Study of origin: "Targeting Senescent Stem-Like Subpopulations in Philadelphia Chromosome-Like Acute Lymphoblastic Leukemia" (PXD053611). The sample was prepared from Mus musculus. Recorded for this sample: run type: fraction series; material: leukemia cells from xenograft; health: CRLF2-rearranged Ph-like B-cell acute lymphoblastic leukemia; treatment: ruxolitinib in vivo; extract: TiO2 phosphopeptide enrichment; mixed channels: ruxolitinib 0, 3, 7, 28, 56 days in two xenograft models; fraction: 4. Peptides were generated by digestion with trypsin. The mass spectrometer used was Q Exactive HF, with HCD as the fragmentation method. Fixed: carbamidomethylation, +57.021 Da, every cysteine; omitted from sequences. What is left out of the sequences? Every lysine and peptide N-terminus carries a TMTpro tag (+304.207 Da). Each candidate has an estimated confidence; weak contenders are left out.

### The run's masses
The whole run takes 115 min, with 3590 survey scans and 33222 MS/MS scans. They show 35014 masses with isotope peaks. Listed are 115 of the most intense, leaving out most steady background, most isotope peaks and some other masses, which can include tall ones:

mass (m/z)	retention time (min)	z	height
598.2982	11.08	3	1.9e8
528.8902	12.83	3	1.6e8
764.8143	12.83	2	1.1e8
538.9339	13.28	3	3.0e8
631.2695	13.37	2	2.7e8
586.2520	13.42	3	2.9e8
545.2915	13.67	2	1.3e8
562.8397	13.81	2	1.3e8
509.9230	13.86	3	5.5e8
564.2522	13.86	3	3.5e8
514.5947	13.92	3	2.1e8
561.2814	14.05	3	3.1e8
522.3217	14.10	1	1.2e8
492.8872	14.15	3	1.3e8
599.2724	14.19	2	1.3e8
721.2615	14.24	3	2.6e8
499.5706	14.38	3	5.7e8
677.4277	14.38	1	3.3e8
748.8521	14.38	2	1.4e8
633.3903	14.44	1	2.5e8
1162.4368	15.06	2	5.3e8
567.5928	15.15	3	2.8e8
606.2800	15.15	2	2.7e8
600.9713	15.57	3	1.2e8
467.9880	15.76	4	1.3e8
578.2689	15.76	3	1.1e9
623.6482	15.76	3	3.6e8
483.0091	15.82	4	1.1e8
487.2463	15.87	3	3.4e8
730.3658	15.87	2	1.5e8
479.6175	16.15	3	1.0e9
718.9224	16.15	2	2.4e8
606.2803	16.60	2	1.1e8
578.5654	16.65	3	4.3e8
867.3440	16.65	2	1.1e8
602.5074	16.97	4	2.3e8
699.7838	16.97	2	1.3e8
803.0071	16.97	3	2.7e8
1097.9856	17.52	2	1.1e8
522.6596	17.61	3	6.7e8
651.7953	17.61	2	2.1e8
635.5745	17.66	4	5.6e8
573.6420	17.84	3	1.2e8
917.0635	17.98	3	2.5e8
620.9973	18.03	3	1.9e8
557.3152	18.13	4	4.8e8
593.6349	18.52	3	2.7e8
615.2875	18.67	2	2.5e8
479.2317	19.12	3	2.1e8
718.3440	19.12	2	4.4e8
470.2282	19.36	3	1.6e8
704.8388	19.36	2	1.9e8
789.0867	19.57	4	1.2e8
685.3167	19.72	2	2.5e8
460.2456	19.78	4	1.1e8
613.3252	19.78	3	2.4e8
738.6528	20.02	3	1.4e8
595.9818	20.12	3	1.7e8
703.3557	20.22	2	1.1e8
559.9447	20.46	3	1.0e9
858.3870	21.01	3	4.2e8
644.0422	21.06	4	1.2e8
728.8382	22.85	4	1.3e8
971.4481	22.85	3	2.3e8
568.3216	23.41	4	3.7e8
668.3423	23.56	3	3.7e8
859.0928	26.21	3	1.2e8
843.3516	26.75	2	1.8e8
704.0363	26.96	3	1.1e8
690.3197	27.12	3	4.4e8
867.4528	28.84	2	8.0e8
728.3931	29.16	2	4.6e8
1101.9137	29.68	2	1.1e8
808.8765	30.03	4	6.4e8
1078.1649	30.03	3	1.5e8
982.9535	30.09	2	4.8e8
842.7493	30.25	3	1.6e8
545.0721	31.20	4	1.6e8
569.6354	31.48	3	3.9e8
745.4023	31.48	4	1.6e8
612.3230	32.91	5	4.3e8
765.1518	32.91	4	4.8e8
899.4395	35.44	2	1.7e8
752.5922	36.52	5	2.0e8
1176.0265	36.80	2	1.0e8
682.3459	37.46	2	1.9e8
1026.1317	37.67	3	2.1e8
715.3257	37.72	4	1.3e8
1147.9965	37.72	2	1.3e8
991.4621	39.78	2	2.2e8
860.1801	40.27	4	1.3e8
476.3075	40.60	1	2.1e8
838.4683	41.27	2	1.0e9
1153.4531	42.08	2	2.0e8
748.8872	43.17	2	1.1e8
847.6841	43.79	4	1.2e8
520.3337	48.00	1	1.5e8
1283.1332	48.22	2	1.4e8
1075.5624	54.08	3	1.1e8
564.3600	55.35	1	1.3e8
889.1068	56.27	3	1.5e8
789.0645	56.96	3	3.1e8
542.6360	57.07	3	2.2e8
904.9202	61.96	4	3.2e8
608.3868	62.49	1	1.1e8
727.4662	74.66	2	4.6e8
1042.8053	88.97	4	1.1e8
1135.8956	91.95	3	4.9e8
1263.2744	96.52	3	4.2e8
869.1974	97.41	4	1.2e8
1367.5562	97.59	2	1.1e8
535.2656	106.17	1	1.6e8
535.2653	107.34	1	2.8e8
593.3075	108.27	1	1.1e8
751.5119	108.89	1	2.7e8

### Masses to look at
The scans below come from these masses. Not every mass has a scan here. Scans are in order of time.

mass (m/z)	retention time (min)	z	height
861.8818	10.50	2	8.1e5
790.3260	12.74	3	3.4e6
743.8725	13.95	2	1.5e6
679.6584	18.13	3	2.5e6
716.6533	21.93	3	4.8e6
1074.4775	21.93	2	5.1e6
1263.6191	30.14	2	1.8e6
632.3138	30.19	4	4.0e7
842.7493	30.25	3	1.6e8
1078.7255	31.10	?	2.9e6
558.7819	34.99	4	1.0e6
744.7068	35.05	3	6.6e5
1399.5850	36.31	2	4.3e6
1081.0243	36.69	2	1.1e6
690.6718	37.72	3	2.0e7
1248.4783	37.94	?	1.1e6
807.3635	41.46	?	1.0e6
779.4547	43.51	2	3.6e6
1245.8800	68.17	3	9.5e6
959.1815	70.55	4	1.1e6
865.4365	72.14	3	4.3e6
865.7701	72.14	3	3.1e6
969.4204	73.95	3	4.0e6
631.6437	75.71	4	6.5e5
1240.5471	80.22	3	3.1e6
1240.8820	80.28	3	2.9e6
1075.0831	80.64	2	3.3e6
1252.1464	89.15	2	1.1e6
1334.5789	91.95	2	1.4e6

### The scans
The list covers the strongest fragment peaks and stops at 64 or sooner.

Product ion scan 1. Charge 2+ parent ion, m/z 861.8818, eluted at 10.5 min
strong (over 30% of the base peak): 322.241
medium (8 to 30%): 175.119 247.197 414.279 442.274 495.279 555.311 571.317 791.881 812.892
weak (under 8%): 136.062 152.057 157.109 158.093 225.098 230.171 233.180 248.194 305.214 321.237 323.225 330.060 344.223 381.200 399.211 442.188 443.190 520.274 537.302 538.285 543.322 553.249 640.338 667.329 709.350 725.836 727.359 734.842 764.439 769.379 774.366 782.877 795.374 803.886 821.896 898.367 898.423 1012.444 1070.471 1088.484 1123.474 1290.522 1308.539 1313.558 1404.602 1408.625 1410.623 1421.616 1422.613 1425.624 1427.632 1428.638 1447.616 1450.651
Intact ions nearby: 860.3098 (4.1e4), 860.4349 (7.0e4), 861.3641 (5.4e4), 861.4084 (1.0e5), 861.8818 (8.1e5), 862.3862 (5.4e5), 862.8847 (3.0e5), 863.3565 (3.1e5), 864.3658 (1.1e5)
Peak identities:
  175.119 y1
  555.311 y4
  727.359 y6
  442.274 b1
  571.317 b2
  157.109 y1-H2O
  158.093 y1-NH3
  537.302 y4-H2O
  538.285 y4-NH3
  709.350 y6-H2O
  640.338 b3-H3PO4
  769.379 b4-H3PO4
  898.423 b5-H3PO4
  1070.471 b7-H3PO4
  725.836 b10-H3PO4++
  414.279 a1
  543.322 a2
  812.892 prec-H3PO4++
  381.200 int. SHR
  305.214 tag ion
Proposed sequence: HES(+79.97)EEGDSHRR
How sure: 0.98
Not ruled out: -

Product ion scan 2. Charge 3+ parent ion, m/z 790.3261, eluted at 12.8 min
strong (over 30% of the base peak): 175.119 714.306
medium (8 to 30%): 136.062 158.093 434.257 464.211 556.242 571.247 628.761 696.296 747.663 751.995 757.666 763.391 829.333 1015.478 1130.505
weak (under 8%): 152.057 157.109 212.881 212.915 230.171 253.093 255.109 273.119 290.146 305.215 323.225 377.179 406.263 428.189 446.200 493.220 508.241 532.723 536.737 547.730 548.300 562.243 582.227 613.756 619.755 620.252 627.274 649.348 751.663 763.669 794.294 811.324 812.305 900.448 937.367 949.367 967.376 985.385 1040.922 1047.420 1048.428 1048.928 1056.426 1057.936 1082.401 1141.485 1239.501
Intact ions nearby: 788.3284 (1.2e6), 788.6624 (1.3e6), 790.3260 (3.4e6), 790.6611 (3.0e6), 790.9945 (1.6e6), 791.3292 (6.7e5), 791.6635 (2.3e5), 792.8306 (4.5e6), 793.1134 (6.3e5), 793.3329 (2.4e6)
Peak identities:
  175.119 y1
  290.146 y2
  377.179 y3
  464.211 y4
  627.274 y5
  714.306 y6
  829.333 y7
  493.220 y8++
  536.737 y9++
  434.257 b1
  548.300 b2
  649.348 b3
  763.391 b4
  900.448 b5
  1015.478 b6
  508.241 b6++
  1130.505 b7
  157.109 y1-H2O
  158.093 y1-NH3
  273.119 y2-NH3
  446.200 y4-H2O
  696.296 y6-H2O
  811.324 y7-H2O
  812.305 y7-NH3
  1141.485 y10-H3PO4
  571.247 y10-H3PO4++
  628.761 y11-H3PO4++
  406.263 a1
  757.666 prec-H3PO4+++
  253.093 int. HD
  305.215 tag ion
Proposed sequence: ENTNHDDS(+79.97)SRDSYSSDR
How sure: 0.85
Not ruled out: ENTNHDDSS(+79.97)RDSYSSDR (0.10)
The fragments leave the site open.

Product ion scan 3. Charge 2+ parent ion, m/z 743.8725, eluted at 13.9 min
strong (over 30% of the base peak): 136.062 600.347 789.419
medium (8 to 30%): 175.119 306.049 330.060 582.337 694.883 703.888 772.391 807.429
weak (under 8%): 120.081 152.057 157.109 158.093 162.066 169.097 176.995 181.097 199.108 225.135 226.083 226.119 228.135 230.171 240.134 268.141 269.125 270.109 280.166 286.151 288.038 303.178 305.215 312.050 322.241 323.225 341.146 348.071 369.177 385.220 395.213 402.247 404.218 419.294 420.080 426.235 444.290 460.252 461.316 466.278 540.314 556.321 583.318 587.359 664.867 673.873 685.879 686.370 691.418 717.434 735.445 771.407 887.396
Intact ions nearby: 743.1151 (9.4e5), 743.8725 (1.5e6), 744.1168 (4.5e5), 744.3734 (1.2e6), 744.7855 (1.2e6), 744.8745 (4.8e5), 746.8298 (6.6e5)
Peak identities:
  175.119 y1
  303.178 y2
  402.247 y3
  600.347 y5
  461.316 b1
  887.396 b5
  157.109 y1-H2O
  158.093 y1-NH3
  286.151 y2-NH3
  385.220 y3-NH3
  582.337 y5-H2O
  583.318 y5-NH3
  587.359 b3-H3PO4
  789.419 b5-H3PO4
  395.213 b5-H3PO4++
  694.883 prec-H3PO4++
  181.097 int. PT-H2O
  199.108 int. PT
  228.135 int. VQ
  426.235 int. PTVQ
  305.215 tag ion
Proposed sequence: RGS(+79.97)SDPTVQR
How sure: 0.70
Not ruled out: RGSS(+79.97)DPTVQR (0.25)
The fragments leave the site open.

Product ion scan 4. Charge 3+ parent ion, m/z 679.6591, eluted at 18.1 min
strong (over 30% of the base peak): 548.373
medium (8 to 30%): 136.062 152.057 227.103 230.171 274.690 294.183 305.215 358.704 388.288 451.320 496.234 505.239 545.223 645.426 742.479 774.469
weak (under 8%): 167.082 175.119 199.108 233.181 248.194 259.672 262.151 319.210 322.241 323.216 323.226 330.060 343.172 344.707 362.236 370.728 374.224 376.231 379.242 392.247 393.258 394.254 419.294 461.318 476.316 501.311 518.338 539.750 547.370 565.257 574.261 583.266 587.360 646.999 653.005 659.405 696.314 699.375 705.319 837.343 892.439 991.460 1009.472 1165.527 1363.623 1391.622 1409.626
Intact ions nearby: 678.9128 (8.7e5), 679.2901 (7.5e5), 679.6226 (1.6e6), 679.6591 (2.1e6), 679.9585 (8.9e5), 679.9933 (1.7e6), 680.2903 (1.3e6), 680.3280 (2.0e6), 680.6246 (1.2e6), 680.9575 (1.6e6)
Peak identities:
  451.320 y1
  548.373 y2
  274.690 y2++
  774.469 y4
  362.236 b1
  518.338 b2
  259.672 b2++
  343.172 b3++
  545.223 b6++
  659.405 y3-H2O
  501.311 b2-NH3
  587.360 b3-H3PO4
  294.183 b3-H3PO4++
  358.704 b4-H3PO4++
  991.460 b6-H3PO4
  496.234 b6-H3PO4++
  539.750 b7-H3PO4++
  1165.527 b8-H3PO4
  583.266 b8-H3PO4++
  1391.622 b10-H3PO4
  696.314 b10-H3PO4++
  646.999 prec-H3PO4+++
  199.108 int. PE-CO
  227.103 int. PE
  305.215 tag ion
Proposed sequence: GRS(+79.97)ECDSSPEPK
How sure: 0.99
Not ruled out: -

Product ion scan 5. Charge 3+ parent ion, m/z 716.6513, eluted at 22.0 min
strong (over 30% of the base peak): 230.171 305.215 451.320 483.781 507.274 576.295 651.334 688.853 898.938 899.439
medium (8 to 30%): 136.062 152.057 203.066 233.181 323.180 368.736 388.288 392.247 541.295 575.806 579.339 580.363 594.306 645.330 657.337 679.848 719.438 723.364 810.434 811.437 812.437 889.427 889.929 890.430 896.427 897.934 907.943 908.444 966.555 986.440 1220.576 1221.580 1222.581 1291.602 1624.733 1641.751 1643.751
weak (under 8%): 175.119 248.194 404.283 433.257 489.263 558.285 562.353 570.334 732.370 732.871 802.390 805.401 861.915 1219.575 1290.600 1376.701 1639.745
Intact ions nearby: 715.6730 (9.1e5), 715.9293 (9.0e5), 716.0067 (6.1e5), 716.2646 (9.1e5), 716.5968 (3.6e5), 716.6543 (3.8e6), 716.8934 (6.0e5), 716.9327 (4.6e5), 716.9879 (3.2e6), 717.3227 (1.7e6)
Peak identities:
  451.320 y1
  580.363 y2
  368.736 y3++
  433.257 y4++
  966.555 y5
  483.781 y5++
  541.295 y6++
  392.247 b1
  507.274 b2
  562.353 y2-H2O
  719.438 y3-NH3
  575.806 y7-H3PO4++
  1376.701 y9-H3PO4
  688.853 y9-H3PO4++
  489.263 b2-H2O
  576.295 b3-H3PO4
  802.390 b5-H3PO4
  305.215 tag ion
Proposed sequence: SDS(+79.97)PES(+79.97)DTEREK
How sure: 0.99
Not ruled out: -

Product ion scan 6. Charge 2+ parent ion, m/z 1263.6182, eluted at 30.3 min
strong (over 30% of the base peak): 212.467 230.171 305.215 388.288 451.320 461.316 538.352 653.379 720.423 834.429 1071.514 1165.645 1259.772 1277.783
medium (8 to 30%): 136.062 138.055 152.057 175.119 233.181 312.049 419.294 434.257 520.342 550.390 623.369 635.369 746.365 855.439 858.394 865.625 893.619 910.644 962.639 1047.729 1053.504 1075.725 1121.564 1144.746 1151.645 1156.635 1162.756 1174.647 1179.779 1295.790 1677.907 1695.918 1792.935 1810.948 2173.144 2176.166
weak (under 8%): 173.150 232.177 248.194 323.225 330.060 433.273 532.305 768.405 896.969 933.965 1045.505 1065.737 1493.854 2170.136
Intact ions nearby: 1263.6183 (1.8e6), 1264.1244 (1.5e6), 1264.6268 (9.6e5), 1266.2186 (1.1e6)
Peak identities:
  451.320 y1
  538.352 y2
  653.379 y3
  768.405 y4
  855.439 y5
  461.316 b1
  893.619 b2
  520.342 y2-H2O
  635.369 y3-H2O
  1053.504 y7-H3PO4
  962.639 b3-H3PO4
  1075.725 b4-H3PO4
  1162.756 b5-H3PO4
  1277.783 b6-H3PO4
  865.625 a2
  305.215 tag ion
Proposed sequence: RKS(+79.97)LSDS(+79.97)ESDDSK
How sure: 0.70
Not ruled out: RKSLS(+79.97)DS(+79.97)ESDDSK (0.15); RKS(+79.97)LSDSES(+79.97)DDSK (0.05)
The fragments leave the site open.

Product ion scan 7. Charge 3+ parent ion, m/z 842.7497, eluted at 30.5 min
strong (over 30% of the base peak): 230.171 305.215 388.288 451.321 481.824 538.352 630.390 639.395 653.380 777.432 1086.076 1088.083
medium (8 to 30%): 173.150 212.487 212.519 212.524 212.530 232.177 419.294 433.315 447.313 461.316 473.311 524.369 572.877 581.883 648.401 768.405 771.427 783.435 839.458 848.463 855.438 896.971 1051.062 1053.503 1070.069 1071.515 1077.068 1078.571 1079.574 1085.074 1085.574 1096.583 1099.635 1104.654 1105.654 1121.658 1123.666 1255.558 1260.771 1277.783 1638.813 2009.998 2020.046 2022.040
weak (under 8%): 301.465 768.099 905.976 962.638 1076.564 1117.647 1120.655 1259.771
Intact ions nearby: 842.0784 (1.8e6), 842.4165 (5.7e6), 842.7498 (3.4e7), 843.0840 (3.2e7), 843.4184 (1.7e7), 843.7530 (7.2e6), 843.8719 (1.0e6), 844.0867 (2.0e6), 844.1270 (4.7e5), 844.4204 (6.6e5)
Peak identities:
  451.321 y1
  538.352 y2
  653.380 y3
  768.405 y4
  855.438 y5
  461.316 b1
  447.313 b2++
  1053.503 y7-H3PO4
  1255.558 y9-H3PO4
  962.638 b3-H3PO4
  481.824 b3-H3PO4++
  581.883 b5-H3PO4++
  1277.783 b6-H3PO4
  639.395 b6-H3PO4++
  305.215 tag ion
Proposed sequence: RKS(+79.97)LSDS(+79.97)ESDDSK
How sure: 0.90
Not ruled out: RKS(+79.97)LSDSES(+79.97)DDSK (0.05)
The fragments leave the site open.

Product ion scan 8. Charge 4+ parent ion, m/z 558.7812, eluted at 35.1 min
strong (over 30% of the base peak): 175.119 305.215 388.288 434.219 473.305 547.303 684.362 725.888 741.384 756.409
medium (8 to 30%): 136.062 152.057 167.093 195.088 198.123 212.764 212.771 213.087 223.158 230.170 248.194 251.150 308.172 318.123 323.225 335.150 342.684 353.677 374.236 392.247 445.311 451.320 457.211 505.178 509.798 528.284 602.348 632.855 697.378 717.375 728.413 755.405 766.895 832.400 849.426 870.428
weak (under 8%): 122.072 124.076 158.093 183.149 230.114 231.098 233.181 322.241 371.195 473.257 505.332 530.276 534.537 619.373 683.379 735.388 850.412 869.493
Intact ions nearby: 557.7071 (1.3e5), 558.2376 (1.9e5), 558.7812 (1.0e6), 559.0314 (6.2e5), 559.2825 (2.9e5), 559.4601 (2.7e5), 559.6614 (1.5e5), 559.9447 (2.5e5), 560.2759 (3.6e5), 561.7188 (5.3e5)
Peak identities:
  175.119 y1
  335.150 y2
  434.219 y3
  547.303 y4
  684.362 y5
  342.684 y5++
  741.384 y6
  371.195 y6++
  870.428 y7
  473.257 y9+++
  766.895 y10++
  158.093 y1-NH3
  318.123 y2-NH3
  530.276 y4-NH3
  473.305 b2-H3PO4
  602.348 b3-H3PO4
  717.375 b4-H3PO4
  832.400 b5-H3PO4
  632.855 b6-H3PO4++
  697.378 b7-H3PO4++
  725.888 b8-H3PO4++
  167.093 int. GH-CO
  195.088 int. GH
  251.150 int. HL
  308.172 int. GHL
  619.373 int. KEG
  305.215 tag ion
Proposed sequence: S(+79.97)VEDDKEGHLVCR
How sure: 0.99
Not ruled out: -

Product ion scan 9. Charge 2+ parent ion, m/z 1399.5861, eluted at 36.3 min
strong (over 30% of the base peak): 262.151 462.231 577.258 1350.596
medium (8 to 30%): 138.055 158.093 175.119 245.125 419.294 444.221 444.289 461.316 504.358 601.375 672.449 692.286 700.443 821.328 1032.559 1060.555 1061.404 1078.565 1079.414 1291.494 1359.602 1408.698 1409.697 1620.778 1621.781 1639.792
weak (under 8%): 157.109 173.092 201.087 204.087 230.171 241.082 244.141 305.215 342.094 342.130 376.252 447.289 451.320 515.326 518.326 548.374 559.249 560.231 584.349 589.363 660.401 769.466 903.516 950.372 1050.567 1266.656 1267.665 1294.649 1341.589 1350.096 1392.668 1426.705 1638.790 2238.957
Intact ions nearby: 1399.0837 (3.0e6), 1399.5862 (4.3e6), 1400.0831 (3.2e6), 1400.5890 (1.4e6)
Peak identities:
  175.119 y1
  262.151 y2
  462.231 y4
  577.258 y5
  692.286 y6
  821.328 y7
  950.372 y8
  1079.414 y9
  1291.494 y11
  461.316 b1
  157.109 y1-H2O
  158.093 y1-NH3
  244.141 y2-H2O
  245.125 y2-NH3
  444.221 y4-H2O
  559.249 y5-H2O
  560.231 y5-NH3
  1061.404 y9-H2O
  515.326 b2-NH3
  601.375 b3-H3PO4
  700.443 b4-H3PO4
  1060.555 b7-H3PO4
  1294.649 b9-H3PO4
  1408.698 b10-H3PO4
  1620.778 b12-H3PO4
  504.358 a2
  1350.096 prec-H3PO4++
  173.092 int. AE-CO
  201.087 int. AE
  342.130 int. PDE
  305.215 tag ion
  1350.596 prec-H3PO4++ 13C
  1409.697 b10-H3PO4 13C
  1621.781 b12-H3PO4 13C
Proposed sequence: RAS(+79.97)VCAEAYNPDEEEDDAESR isolated at M+1
How sure: 0.99
Not ruled out: -

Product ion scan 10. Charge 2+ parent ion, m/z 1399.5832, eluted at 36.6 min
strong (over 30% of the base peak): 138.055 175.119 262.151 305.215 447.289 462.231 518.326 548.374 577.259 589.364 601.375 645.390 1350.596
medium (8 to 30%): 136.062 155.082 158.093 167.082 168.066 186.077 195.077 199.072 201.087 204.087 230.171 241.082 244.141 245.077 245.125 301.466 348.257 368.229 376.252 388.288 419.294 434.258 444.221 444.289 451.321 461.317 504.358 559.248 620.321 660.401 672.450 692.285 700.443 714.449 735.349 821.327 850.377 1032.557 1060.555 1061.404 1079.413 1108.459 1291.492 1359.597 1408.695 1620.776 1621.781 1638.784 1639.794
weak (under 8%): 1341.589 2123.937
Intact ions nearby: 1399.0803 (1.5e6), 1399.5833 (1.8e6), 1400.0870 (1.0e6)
Peak identities:
  175.119 y1
  262.151 y2
  462.231 y4
  577.259 y5
  692.285 y6
  821.327 y7
  1079.413 y9
  1291.492 y11
  461.317 b1
  158.093 y1-NH3
  244.141 y2-H2O
  245.125 y2-NH3
  444.221 y4-H2O
  559.248 y5-H2O
  1061.404 y9-H2O
  601.375 b3-H3PO4
  700.443 b4-H3PO4
  1060.555 b7-H3PO4
  1408.695 b10-H3PO4
  1620.776 b12-H3PO4
  504.358 a2
  305.215 tag ion
  1621.781 b12-H3PO4 13C
Proposed sequence: RAS(+79.97)VCAEAYNPDEEEDDAESR isolated at M+1
How sure: 0.99
Not ruled out: -

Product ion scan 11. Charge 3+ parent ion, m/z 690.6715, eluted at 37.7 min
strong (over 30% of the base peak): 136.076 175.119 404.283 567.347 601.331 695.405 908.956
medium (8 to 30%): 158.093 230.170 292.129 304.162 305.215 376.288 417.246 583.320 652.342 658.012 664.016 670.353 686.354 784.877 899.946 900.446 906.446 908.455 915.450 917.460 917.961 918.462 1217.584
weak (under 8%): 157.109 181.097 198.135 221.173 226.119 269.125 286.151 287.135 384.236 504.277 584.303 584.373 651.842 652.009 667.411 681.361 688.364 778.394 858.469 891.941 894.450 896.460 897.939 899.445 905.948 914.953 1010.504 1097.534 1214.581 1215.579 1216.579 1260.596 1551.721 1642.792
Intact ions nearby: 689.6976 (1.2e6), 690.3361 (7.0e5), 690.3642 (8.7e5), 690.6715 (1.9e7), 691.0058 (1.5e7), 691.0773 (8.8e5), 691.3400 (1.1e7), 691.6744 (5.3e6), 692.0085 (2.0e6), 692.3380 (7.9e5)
Peak identities:
  175.119 y1
  304.162 y2
  417.246 y3
  504.277 y4
  601.331 y5
  404.283 b1
  567.347 b2
  695.405 b3
  858.469 b4
  651.842 b8++
  157.109 y1-H2O
  158.093 y1-NH3
  286.151 y2-H2O
  287.135 y2-NH3
  583.320 y5-H2O
  584.303 y5-NH3
  670.353 y6-H3PO4
  784.877 y13-H3PO4++
  686.354 b9-H3PO4++
  778.394 b11-H3PO4++
  376.288 a1
  667.411 a3
  658.012 prec-H3PO4+++
  292.129 int. YQ
  136.076 Y immonium
  305.215 tag ion
Proposed sequence: VYQYSNSRS(+79.97)PSLER
How sure: 0.95
Not ruled out: -

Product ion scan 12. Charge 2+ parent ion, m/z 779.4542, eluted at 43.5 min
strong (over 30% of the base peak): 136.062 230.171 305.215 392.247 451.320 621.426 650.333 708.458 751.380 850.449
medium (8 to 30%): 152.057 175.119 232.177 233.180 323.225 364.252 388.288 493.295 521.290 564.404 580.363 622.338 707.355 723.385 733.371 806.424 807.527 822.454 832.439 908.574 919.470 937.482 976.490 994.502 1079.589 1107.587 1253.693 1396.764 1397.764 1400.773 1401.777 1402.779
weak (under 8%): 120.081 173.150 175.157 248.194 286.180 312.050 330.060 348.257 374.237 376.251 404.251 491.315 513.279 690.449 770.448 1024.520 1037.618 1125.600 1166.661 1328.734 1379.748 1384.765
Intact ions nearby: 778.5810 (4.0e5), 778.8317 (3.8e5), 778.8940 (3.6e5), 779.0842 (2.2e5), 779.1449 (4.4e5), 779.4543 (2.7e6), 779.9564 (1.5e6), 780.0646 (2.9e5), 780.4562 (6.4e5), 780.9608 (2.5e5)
Peak identities:
  451.320 y1
  564.404 y2
  621.426 y3
  708.458 y4
  807.527 y5
  908.574 y6
  1037.618 y7
  1166.661 y8
  392.247 b1
  521.290 b2
  650.333 b3
  751.380 b4
  850.449 b5
  937.482 b6
  994.502 b7
  1107.587 b8
  690.449 y4-H2O
  733.371 b4-H2O
  832.439 b5-H2O
  919.470 b6-H2O
  976.490 b7-H2O
  364.252 a1
  493.295 a2
  622.338 a3
  723.385 a4
  822.454 a5
  1079.589 a8
  770.448 prec-H2O++
  305.215 tag ion
Proposed sequence: SEETVSGLK
How sure: 0.99
Not ruled out: -

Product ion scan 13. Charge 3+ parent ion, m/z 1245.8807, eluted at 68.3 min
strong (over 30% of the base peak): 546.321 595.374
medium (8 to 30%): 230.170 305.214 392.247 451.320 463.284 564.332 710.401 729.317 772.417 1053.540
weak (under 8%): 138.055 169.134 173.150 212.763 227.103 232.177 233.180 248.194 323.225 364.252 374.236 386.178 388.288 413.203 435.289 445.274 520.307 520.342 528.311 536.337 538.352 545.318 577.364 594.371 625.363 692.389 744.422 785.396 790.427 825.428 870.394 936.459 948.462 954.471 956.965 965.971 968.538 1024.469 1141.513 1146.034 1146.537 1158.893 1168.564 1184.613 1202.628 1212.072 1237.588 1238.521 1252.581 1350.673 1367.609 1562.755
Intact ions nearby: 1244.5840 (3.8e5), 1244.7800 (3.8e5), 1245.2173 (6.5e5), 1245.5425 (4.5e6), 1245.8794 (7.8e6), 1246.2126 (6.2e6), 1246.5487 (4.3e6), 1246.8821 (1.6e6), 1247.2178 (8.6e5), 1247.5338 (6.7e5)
Peak identities:
  451.320 y1
  538.352 y2
  595.374 y3
  710.401 y4
  825.428 y5
  954.471 y6
  1053.540 y7
  1168.564 y8
  392.247 b1
  463.284 b2
  870.394 b5
  520.342 y2-H2O
  577.364 y3-H2O
  692.389 y4-H2O
  936.459 y6-H2O
  1237.588 y9-H3PO4
  1350.673 y10-H3PO4
  445.274 b2-H2O
  546.321 b3-H3PO4
  772.417 b5-H3PO4
  968.538 b7-H3PO4
  1184.613 b9-H3PO4
  785.396 b12-H3PO4++
  956.965 b15-H3PO4++
  364.252 a1
  435.289 a2
  227.103 int. PE
  386.178 int. DNR
  413.203 int. PVTD
  305.214 tag ion
Proposed sequence: SAT(+79.97)PEPVTDNRDVEDM(+15.99)ELS(+79.97)DVEDDGSK isolated at M+1
How sure: 0.80
Not ruled out: SATPEPVT(+79.97)DNRDVEDM(+15.99)ELS(+79.97)DVEDDGSK isolated at M+1 (0.15)
The fragments leave the site open.

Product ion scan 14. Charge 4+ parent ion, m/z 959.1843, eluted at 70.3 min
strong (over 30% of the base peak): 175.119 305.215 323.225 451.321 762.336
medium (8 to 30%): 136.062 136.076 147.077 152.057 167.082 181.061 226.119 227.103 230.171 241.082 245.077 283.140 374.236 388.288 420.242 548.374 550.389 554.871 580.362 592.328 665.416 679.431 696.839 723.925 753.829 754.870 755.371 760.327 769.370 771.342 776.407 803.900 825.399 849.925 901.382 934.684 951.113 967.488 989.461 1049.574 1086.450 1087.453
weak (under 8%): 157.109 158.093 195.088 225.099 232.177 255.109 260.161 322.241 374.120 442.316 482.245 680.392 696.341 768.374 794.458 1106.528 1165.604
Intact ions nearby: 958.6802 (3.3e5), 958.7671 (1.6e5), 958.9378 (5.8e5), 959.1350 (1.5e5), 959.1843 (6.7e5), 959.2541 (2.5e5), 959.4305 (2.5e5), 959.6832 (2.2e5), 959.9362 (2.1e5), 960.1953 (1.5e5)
Peak identities:
  175.119 y1
  760.327 y6
  420.242 b1
  769.370 b4
  754.870 b11++
  157.109 y1-H2O
  158.093 y1-NH3
  1086.450 y9-H3PO4
  762.336 y13-H3PO4++
  901.382 y15-H3PO4++
  136.076 Y immonium
  305.215 tag ion
  755.371 b11++ 13C
  1087.453 y9-H3PO4 13C
Proposed sequence: DSFDDRGPSLNPVLDYDHGSRS(+79.97)QESGYYDR isolated at M+2
How sure: 0.55
Not ruled out: DSFDDRGPSLNPVLDYDHGS(+79.97)RSQESGYYDR isolated at M+2 (0.25); DSFDDRGPSLNPVLDY(+79.97)DHGSRSQESGYYDR isolated at M+2 (0.05); something unlisted (0.15)
The fragments leave the site open.

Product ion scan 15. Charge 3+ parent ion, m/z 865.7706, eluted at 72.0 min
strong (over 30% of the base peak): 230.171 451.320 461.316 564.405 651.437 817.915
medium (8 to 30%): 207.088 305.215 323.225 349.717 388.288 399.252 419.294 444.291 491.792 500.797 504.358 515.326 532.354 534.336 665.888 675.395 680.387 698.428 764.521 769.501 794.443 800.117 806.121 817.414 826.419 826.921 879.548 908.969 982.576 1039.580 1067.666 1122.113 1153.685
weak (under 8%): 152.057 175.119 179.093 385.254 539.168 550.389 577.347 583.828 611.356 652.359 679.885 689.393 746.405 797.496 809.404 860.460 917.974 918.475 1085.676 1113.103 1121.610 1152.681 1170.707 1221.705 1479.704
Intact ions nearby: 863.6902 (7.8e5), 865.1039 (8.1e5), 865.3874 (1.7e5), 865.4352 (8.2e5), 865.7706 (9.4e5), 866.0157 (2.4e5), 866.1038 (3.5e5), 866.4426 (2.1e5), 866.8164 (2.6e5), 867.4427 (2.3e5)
Peak identities:
  451.320 y1
  564.405 y2
  651.437 y3
  764.521 y4
  879.548 y5
  1039.580 y6
  461.316 b1
  532.354 b2
  515.326 b2-NH3
  698.428 b4-H3PO4
  349.717 b4-H3PO4++
  797.496 b5-H3PO4
  399.252 b5-H3PO4++
  982.576 b7-H3PO4
  491.792 b7-H3PO4++
  1152.681 b9-H3PO4
  504.358 a2
  305.215 tag ion
  1153.685 b9-H3PO4 13C
Proposed sequence: RAPS(+79.97)VANIGS(+79.97)HCDLSLK isolated at M+2
How sure: 0.99
Not ruled out: -

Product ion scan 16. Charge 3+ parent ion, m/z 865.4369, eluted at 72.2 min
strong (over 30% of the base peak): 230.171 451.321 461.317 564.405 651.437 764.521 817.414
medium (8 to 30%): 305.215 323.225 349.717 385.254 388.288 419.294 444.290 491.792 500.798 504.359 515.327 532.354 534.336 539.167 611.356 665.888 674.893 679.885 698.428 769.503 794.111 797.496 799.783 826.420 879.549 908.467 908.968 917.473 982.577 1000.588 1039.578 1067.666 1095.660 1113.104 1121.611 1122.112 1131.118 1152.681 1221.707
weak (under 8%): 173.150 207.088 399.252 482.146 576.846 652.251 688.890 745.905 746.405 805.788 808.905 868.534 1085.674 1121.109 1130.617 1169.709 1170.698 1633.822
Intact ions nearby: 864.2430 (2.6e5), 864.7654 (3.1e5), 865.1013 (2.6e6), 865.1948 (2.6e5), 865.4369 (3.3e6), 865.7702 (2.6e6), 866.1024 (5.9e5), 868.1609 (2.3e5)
Peak identities:
  451.321 y1
  564.405 y2
  651.437 y3
  764.521 y4
  879.549 y5
  1039.578 y6
  461.317 b1
  532.354 b2
  515.327 b2-NH3
  698.428 b4-H3PO4
  349.717 b4-H3PO4++
  797.496 b5-H3PO4
  399.252 b5-H3PO4++
  868.534 b6-H3PO4
  982.577 b7-H3PO4
  491.792 b7-H3PO4++
  1095.660 b8-H3PO4
  1152.681 b9-H3PO4
  576.846 b9-H3PO4++
  504.359 a2
  305.215 tag ion
Proposed sequence: RAPS(+79.97)VANIGS(+79.97)HCDLSLK isolated at M+1
How sure: 0.99
Not ruled out: -

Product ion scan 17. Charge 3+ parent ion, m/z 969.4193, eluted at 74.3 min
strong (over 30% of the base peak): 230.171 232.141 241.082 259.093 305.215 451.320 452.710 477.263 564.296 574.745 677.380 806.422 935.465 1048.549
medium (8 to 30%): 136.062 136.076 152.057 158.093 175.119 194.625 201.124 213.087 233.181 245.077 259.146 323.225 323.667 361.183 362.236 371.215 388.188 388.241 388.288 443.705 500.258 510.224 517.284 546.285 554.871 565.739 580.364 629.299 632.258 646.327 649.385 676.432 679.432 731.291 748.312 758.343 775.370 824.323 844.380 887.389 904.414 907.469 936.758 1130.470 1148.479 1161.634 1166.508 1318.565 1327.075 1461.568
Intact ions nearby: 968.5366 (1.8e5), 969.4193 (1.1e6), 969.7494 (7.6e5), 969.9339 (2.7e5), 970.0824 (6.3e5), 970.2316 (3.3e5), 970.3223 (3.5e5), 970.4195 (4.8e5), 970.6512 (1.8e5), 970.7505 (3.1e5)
Peak identities:
  175.119 y1
  232.141 y2
  388.241 y3
  194.625 y3++
  517.284 y4
  259.146 y4++
  646.327 y5
  323.667 y5++
  775.370 y6
  388.188 y6++
  904.414 y7
  452.710 y7++
  510.224 y8++
  1148.479 y9
  574.745 y9++
  632.258 y10++
  362.236 b1
  477.263 b2
  564.296 b3
  677.380 b4
  806.422 b5
  935.465 b6
  1048.549 b7
  1161.634 b8
  158.093 y1-NH3
  371.215 y3-NH3
  500.258 y4-NH3
  629.299 y5-NH3
  758.343 y6-NH3
  887.389 y7-NH3
  443.705 y7-H2O++
  1130.470 y9-H2O
  565.739 y9-H2O++
  1461.568 y12-H3PO4
  731.291 y12-H3PO4++
  824.323 y14-H3PO4++
  1166.508 y20-H3PO4++
  546.285 b3-H2O
  649.385 a4
  907.469 a6
  936.758 prec-H3PO4+++
  201.124 int. SI
  241.082 int. EE-H2O
  245.077 int. ED
  259.093 int. EE
  305.215 tag ion
Proposed sequence: GDSIEEILADS(+79.97)EDEDEEEERGR
How sure: 0.99
Not ruled out: -

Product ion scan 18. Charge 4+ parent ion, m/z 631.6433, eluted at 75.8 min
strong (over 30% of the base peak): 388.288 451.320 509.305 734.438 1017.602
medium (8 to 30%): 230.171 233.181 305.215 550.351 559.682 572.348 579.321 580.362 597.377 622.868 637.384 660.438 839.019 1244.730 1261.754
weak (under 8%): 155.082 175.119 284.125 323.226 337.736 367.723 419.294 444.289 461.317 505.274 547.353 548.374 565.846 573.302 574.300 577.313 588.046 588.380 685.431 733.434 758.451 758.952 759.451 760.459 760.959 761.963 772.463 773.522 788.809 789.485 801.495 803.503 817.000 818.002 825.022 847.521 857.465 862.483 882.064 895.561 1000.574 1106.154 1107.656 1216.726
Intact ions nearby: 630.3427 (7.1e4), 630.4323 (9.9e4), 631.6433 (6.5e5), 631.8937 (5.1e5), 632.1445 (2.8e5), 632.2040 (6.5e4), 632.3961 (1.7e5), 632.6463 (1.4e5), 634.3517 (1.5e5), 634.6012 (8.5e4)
Peak identities:
  451.320 y1
  580.362 y2
  637.384 y3
  734.438 y4
  367.723 y4++
  847.521 y5
  461.317 b1
  789.485 b4
  1017.602 b6
  509.305 b6++
  565.846 b7++
  1244.730 b8
  622.868 b8++
  839.019 b9++
  559.682 b9+++
  895.561 b10++
  597.377 b10+++
  572.348 b2-NH3
  685.431 b3-NH3
  772.463 b4-NH3
  1000.574 b6-NH3
  1216.726 a8
  155.082 int. PG
  284.125 int. PGE
  547.353 int. NK
  660.438 int. INK
  773.522 int. INKL
  305.215 tag ion
Proposed sequence: RQLSLDINKLPGEK
How sure: 0.99
Not ruled out: -

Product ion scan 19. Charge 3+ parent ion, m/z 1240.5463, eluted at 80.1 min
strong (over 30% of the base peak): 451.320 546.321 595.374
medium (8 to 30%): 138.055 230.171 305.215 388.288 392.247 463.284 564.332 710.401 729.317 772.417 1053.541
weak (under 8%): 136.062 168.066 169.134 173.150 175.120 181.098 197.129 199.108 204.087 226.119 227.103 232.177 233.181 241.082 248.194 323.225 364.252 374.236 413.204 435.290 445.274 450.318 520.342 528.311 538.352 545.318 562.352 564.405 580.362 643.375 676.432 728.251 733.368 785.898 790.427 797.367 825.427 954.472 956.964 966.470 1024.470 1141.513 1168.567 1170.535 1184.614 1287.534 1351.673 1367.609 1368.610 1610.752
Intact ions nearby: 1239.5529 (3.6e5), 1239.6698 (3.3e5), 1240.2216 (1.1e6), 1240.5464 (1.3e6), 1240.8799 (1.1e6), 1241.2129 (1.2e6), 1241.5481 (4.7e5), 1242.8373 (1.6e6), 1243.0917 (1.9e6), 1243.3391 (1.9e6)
Peak identities:
  451.320 y1
  538.352 y2
  595.374 y3
  710.401 y4
  825.427 y5
  954.472 y6
  1053.541 y7
  1168.567 y8
  392.247 b1
  463.284 b2
  564.332 b3
  790.427 b5
  520.342 y2-H2O
  1610.752 y12-H3PO4
  445.274 b2-H2O
  546.321 b3-H2O
  643.375 b4-H2O
  772.417 b5-H2O
  1184.614 b9-H3PO4
  956.964 b15-H3PO4++
  364.252 a1
  435.290 a2
  169.134 int. PV-CO
  181.098 int. TP-H2O
  197.129 int. PV
  199.108 int. TP
  227.103 int. PE
  305.215 tag ion
Proposed sequence: SATPEPVT(+79.97)DNRDVEDMELS(+79.97)DVEDDGSK isolated at M+1
How sure: 0.90
Not ruled out: SAT(+79.97)PEPVTDNRDVEDMELS(+79.97)DVEDDGSK isolated at M+1 (0.05)
The fragments leave the site open.

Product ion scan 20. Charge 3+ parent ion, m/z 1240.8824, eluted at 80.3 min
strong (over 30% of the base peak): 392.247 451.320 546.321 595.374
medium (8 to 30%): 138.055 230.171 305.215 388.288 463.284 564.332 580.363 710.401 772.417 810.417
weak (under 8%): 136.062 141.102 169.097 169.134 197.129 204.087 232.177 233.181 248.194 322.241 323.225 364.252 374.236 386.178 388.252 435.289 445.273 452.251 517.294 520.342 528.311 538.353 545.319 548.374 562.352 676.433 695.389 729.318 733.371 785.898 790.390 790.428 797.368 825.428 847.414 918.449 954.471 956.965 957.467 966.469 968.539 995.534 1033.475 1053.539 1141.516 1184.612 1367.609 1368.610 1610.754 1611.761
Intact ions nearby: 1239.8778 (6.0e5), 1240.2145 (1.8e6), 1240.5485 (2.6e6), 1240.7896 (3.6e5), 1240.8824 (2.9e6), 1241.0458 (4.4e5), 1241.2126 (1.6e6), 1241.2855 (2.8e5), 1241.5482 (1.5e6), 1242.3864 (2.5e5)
Peak identities:
  451.320 y1
  538.353 y2
  595.374 y3
  710.401 y4
  825.428 y5
  954.471 y6
  1053.539 y7
  392.247 b1
  463.284 b2
  564.332 b3
  790.428 b5
  520.342 y2-H2O
  1610.754 y12-H3PO4
  445.273 b2-H2O
  546.321 b3-H2O
  772.417 b5-H2O
  968.539 b7-H2O
  1184.612 b9-H3PO4
  956.965 b15-H3PO4++
  364.252 a1
  435.289 a2
  169.134 int. PV-CO
  197.129 int. PV
  386.178 int. DNR
  305.215 tag ion
  957.467 b15-H3PO4++ 13C
  1611.761 y12-H3PO4 13C
Proposed sequence: SATPEPVT(+79.97)DNRDVEDMELS(+79.97)DVEDDGSK isolated at M+2
How sure: 0.80
Not ruled out: SAT(+79.97)PEPVTDNRDVEDMELS(+79.97)DVEDDGSK isolated at M+2 (0.20)
The fragments leave the site open.

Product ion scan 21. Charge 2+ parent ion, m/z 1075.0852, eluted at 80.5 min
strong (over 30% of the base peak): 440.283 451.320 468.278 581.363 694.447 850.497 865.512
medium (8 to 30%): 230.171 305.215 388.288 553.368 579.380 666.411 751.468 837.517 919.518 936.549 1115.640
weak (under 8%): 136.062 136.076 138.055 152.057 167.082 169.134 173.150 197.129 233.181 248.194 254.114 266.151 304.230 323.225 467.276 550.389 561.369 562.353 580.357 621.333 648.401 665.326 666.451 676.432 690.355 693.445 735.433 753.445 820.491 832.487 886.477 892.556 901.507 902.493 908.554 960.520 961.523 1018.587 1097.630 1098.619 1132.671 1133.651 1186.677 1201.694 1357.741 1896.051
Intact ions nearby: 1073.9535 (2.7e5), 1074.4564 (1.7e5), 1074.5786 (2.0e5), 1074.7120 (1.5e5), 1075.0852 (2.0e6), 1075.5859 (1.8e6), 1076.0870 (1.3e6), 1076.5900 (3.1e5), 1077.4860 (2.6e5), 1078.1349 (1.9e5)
Peak identities:
  451.320 y1
  579.380 y2
  666.411 y3
  753.445 y4
  850.497 y5
  468.278 b1
  581.363 b2
  694.447 b3
  751.468 b4
  865.512 b5
  936.549 b6
  1132.671 b8
  561.369 y2-H2O
  562.353 y2-NH3
  648.401 y3-H2O
  735.433 y4-H2O
  832.487 y5-H2O
  1018.587 y7-H3PO4
  1186.677 y9-H3PO4
  1357.741 y11-H3PO4
  676.432 b3-H2O
  919.518 b6-NH3
  1115.640 b8-NH3
  1201.694 b9-H3PO4
  440.283 a1
  553.368 a2
  666.451 a3
  837.517 a5
  908.554 a6
  169.134 int. PV-CO
  197.129 int. PV
  136.076 Y immonium
  305.215 tag ion
Proposed sequence: YLLGNAPVS(+79.97)PSSQK
How sure: 0.99
Not ruled out: -

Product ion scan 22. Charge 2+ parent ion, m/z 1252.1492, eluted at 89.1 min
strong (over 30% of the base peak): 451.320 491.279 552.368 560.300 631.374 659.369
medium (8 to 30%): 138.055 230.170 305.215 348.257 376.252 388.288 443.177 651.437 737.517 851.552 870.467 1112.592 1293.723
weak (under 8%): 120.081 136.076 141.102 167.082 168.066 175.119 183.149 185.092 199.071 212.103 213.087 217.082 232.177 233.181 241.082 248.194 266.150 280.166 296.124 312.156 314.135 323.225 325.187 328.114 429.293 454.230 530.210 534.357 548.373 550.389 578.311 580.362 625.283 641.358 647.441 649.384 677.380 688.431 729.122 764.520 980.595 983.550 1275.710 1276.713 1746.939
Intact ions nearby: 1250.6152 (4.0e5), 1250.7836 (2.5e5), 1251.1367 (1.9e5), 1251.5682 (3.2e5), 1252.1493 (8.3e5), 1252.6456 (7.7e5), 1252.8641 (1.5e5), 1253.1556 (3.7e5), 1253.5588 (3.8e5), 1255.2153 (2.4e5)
Peak identities:
  451.320 y1
  552.368 y2
  651.437 y3
  764.520 y4
  851.552 y5
  980.595 y6
  1293.723 y9
  1746.939 y13
  376.252 b1
  491.279 b2
  534.357 y2-H2O
  1275.710 y9-H2O
  560.300 b3-H3PO4
  659.369 b4-H3PO4
  870.467 b6-H3PO4
  983.550 b7-H3PO4
  1112.592 b8-H3PO4
  348.257 a1
  167.082 int. PS-H2O
  185.092 int. PS
  199.071 int. SE-H2O
  212.103 int. PN
  217.082 int. SE
  296.124 int. EPS-H2O
  314.135 int. EPS
  325.187 int. PNL
  443.177 int. EPSE
  454.230 int. PNLE
  530.210 int. PSEES
  305.215 tag ion
  1276.713 y9-H2O 13C
Proposed sequence: ADS(+79.97)VPNLEPSEESLVTK
How sure: 0.99
Not ruled out: -

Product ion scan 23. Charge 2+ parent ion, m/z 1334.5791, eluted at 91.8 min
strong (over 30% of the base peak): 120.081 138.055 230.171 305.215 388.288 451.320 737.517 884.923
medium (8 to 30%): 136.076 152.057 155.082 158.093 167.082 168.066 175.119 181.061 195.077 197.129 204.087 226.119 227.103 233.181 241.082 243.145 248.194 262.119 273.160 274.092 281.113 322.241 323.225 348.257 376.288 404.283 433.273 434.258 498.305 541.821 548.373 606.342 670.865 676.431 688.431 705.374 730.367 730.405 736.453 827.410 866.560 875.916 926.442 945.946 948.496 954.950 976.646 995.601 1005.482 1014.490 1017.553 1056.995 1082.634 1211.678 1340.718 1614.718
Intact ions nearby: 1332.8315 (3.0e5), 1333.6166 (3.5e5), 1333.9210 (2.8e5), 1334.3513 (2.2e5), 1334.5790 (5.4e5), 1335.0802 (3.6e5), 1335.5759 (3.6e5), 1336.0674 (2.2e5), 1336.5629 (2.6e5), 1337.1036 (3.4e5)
Peak identities:
  281.113 y2
  737.517 b1
  866.560 b2
  995.601 b3
  1082.634 b4
  1211.678 b5
  1340.718 b6
  827.410 b9-H3PO4++
  884.923 b10-H3PO4++
  262.119 int. GFG
  120.081 F immonium
  305.215 tag ion
Proposed sequence: KEESEES(+79.97)EDDM(+15.99)GFGLFD
How sure: 0.99
Not ruled out: -

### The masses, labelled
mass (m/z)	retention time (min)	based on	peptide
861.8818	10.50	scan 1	HES(+79.97)EEGDSHRR
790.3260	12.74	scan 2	ENTNHDDS(+79.97)SRDSYSSDR (site uncertain)
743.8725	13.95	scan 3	RGS(+79.97)SDPTVQR (site uncertain)
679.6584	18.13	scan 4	GRS(+79.97)ECDSSPEPK
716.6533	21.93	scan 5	SDS(+79.97)PES(+79.97)DTEREK
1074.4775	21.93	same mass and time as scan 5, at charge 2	SDS(+79.97)PES(+79.97)DTEREK
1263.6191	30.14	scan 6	RKS(+79.97)LSDS(+79.97)ESDDSK (site uncertain)
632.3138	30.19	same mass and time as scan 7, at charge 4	RKS(+79.97)LSDS(+79.97)ESDDSK (site uncertain)
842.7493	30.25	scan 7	RKS(+79.97)LSDS(+79.97)ESDDSK (site uncertain)
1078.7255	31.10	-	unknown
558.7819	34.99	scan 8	S(+79.97)VEDDKEGHLVCR
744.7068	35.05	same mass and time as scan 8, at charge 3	S(+79.97)VEDDKEGHLVCR
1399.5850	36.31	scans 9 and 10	RAS(+79.97)VCAEAYNPDEEEDDAESR isolated at M+1
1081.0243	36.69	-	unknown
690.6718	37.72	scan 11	VYQYSNSRS(+79.97)PSLER
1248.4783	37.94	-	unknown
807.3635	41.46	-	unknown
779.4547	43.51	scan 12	SEETVSGLK
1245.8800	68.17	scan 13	SAT(+79.97)PEPVTDNRDVEDM(+15.99)ELS(+79.97)DVEDDGSK isolated at M+1 (site uncertain)
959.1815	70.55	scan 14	DSFDDRGPSLNPVLDYDHGSRS(+79.97)QESGYYDR isolated at M+2 (site uncertain)
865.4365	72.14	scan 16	RAPS(+79.97)VANIGS(+79.97)HCDLSLK isolated at M+1
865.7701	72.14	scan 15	RAPS(+79.97)VANIGS(+79.97)HCDLSLK isolated at M+2
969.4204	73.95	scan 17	GDSIEEILADS(+79.97)EDEDEEEERGR
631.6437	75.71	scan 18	RQLSLDINKLPGEK
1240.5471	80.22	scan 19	SATPEPVT(+79.97)DNRDVEDMELS(+79.97)DVEDDGSK isolated at M+1 (site uncertain)
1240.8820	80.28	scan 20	SATPEPVT(+79.97)DNRDVEDMELS(+79.97)DVEDDGSK isolated at M+2 (site uncertain)
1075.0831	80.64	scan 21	YLLGNAPVS(+79.97)PSSQK
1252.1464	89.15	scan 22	ADS(+79.97)VPNLEPSEESLVTK
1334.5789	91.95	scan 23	KEESEES(+79.97)EDDM(+15.99)GFGLFD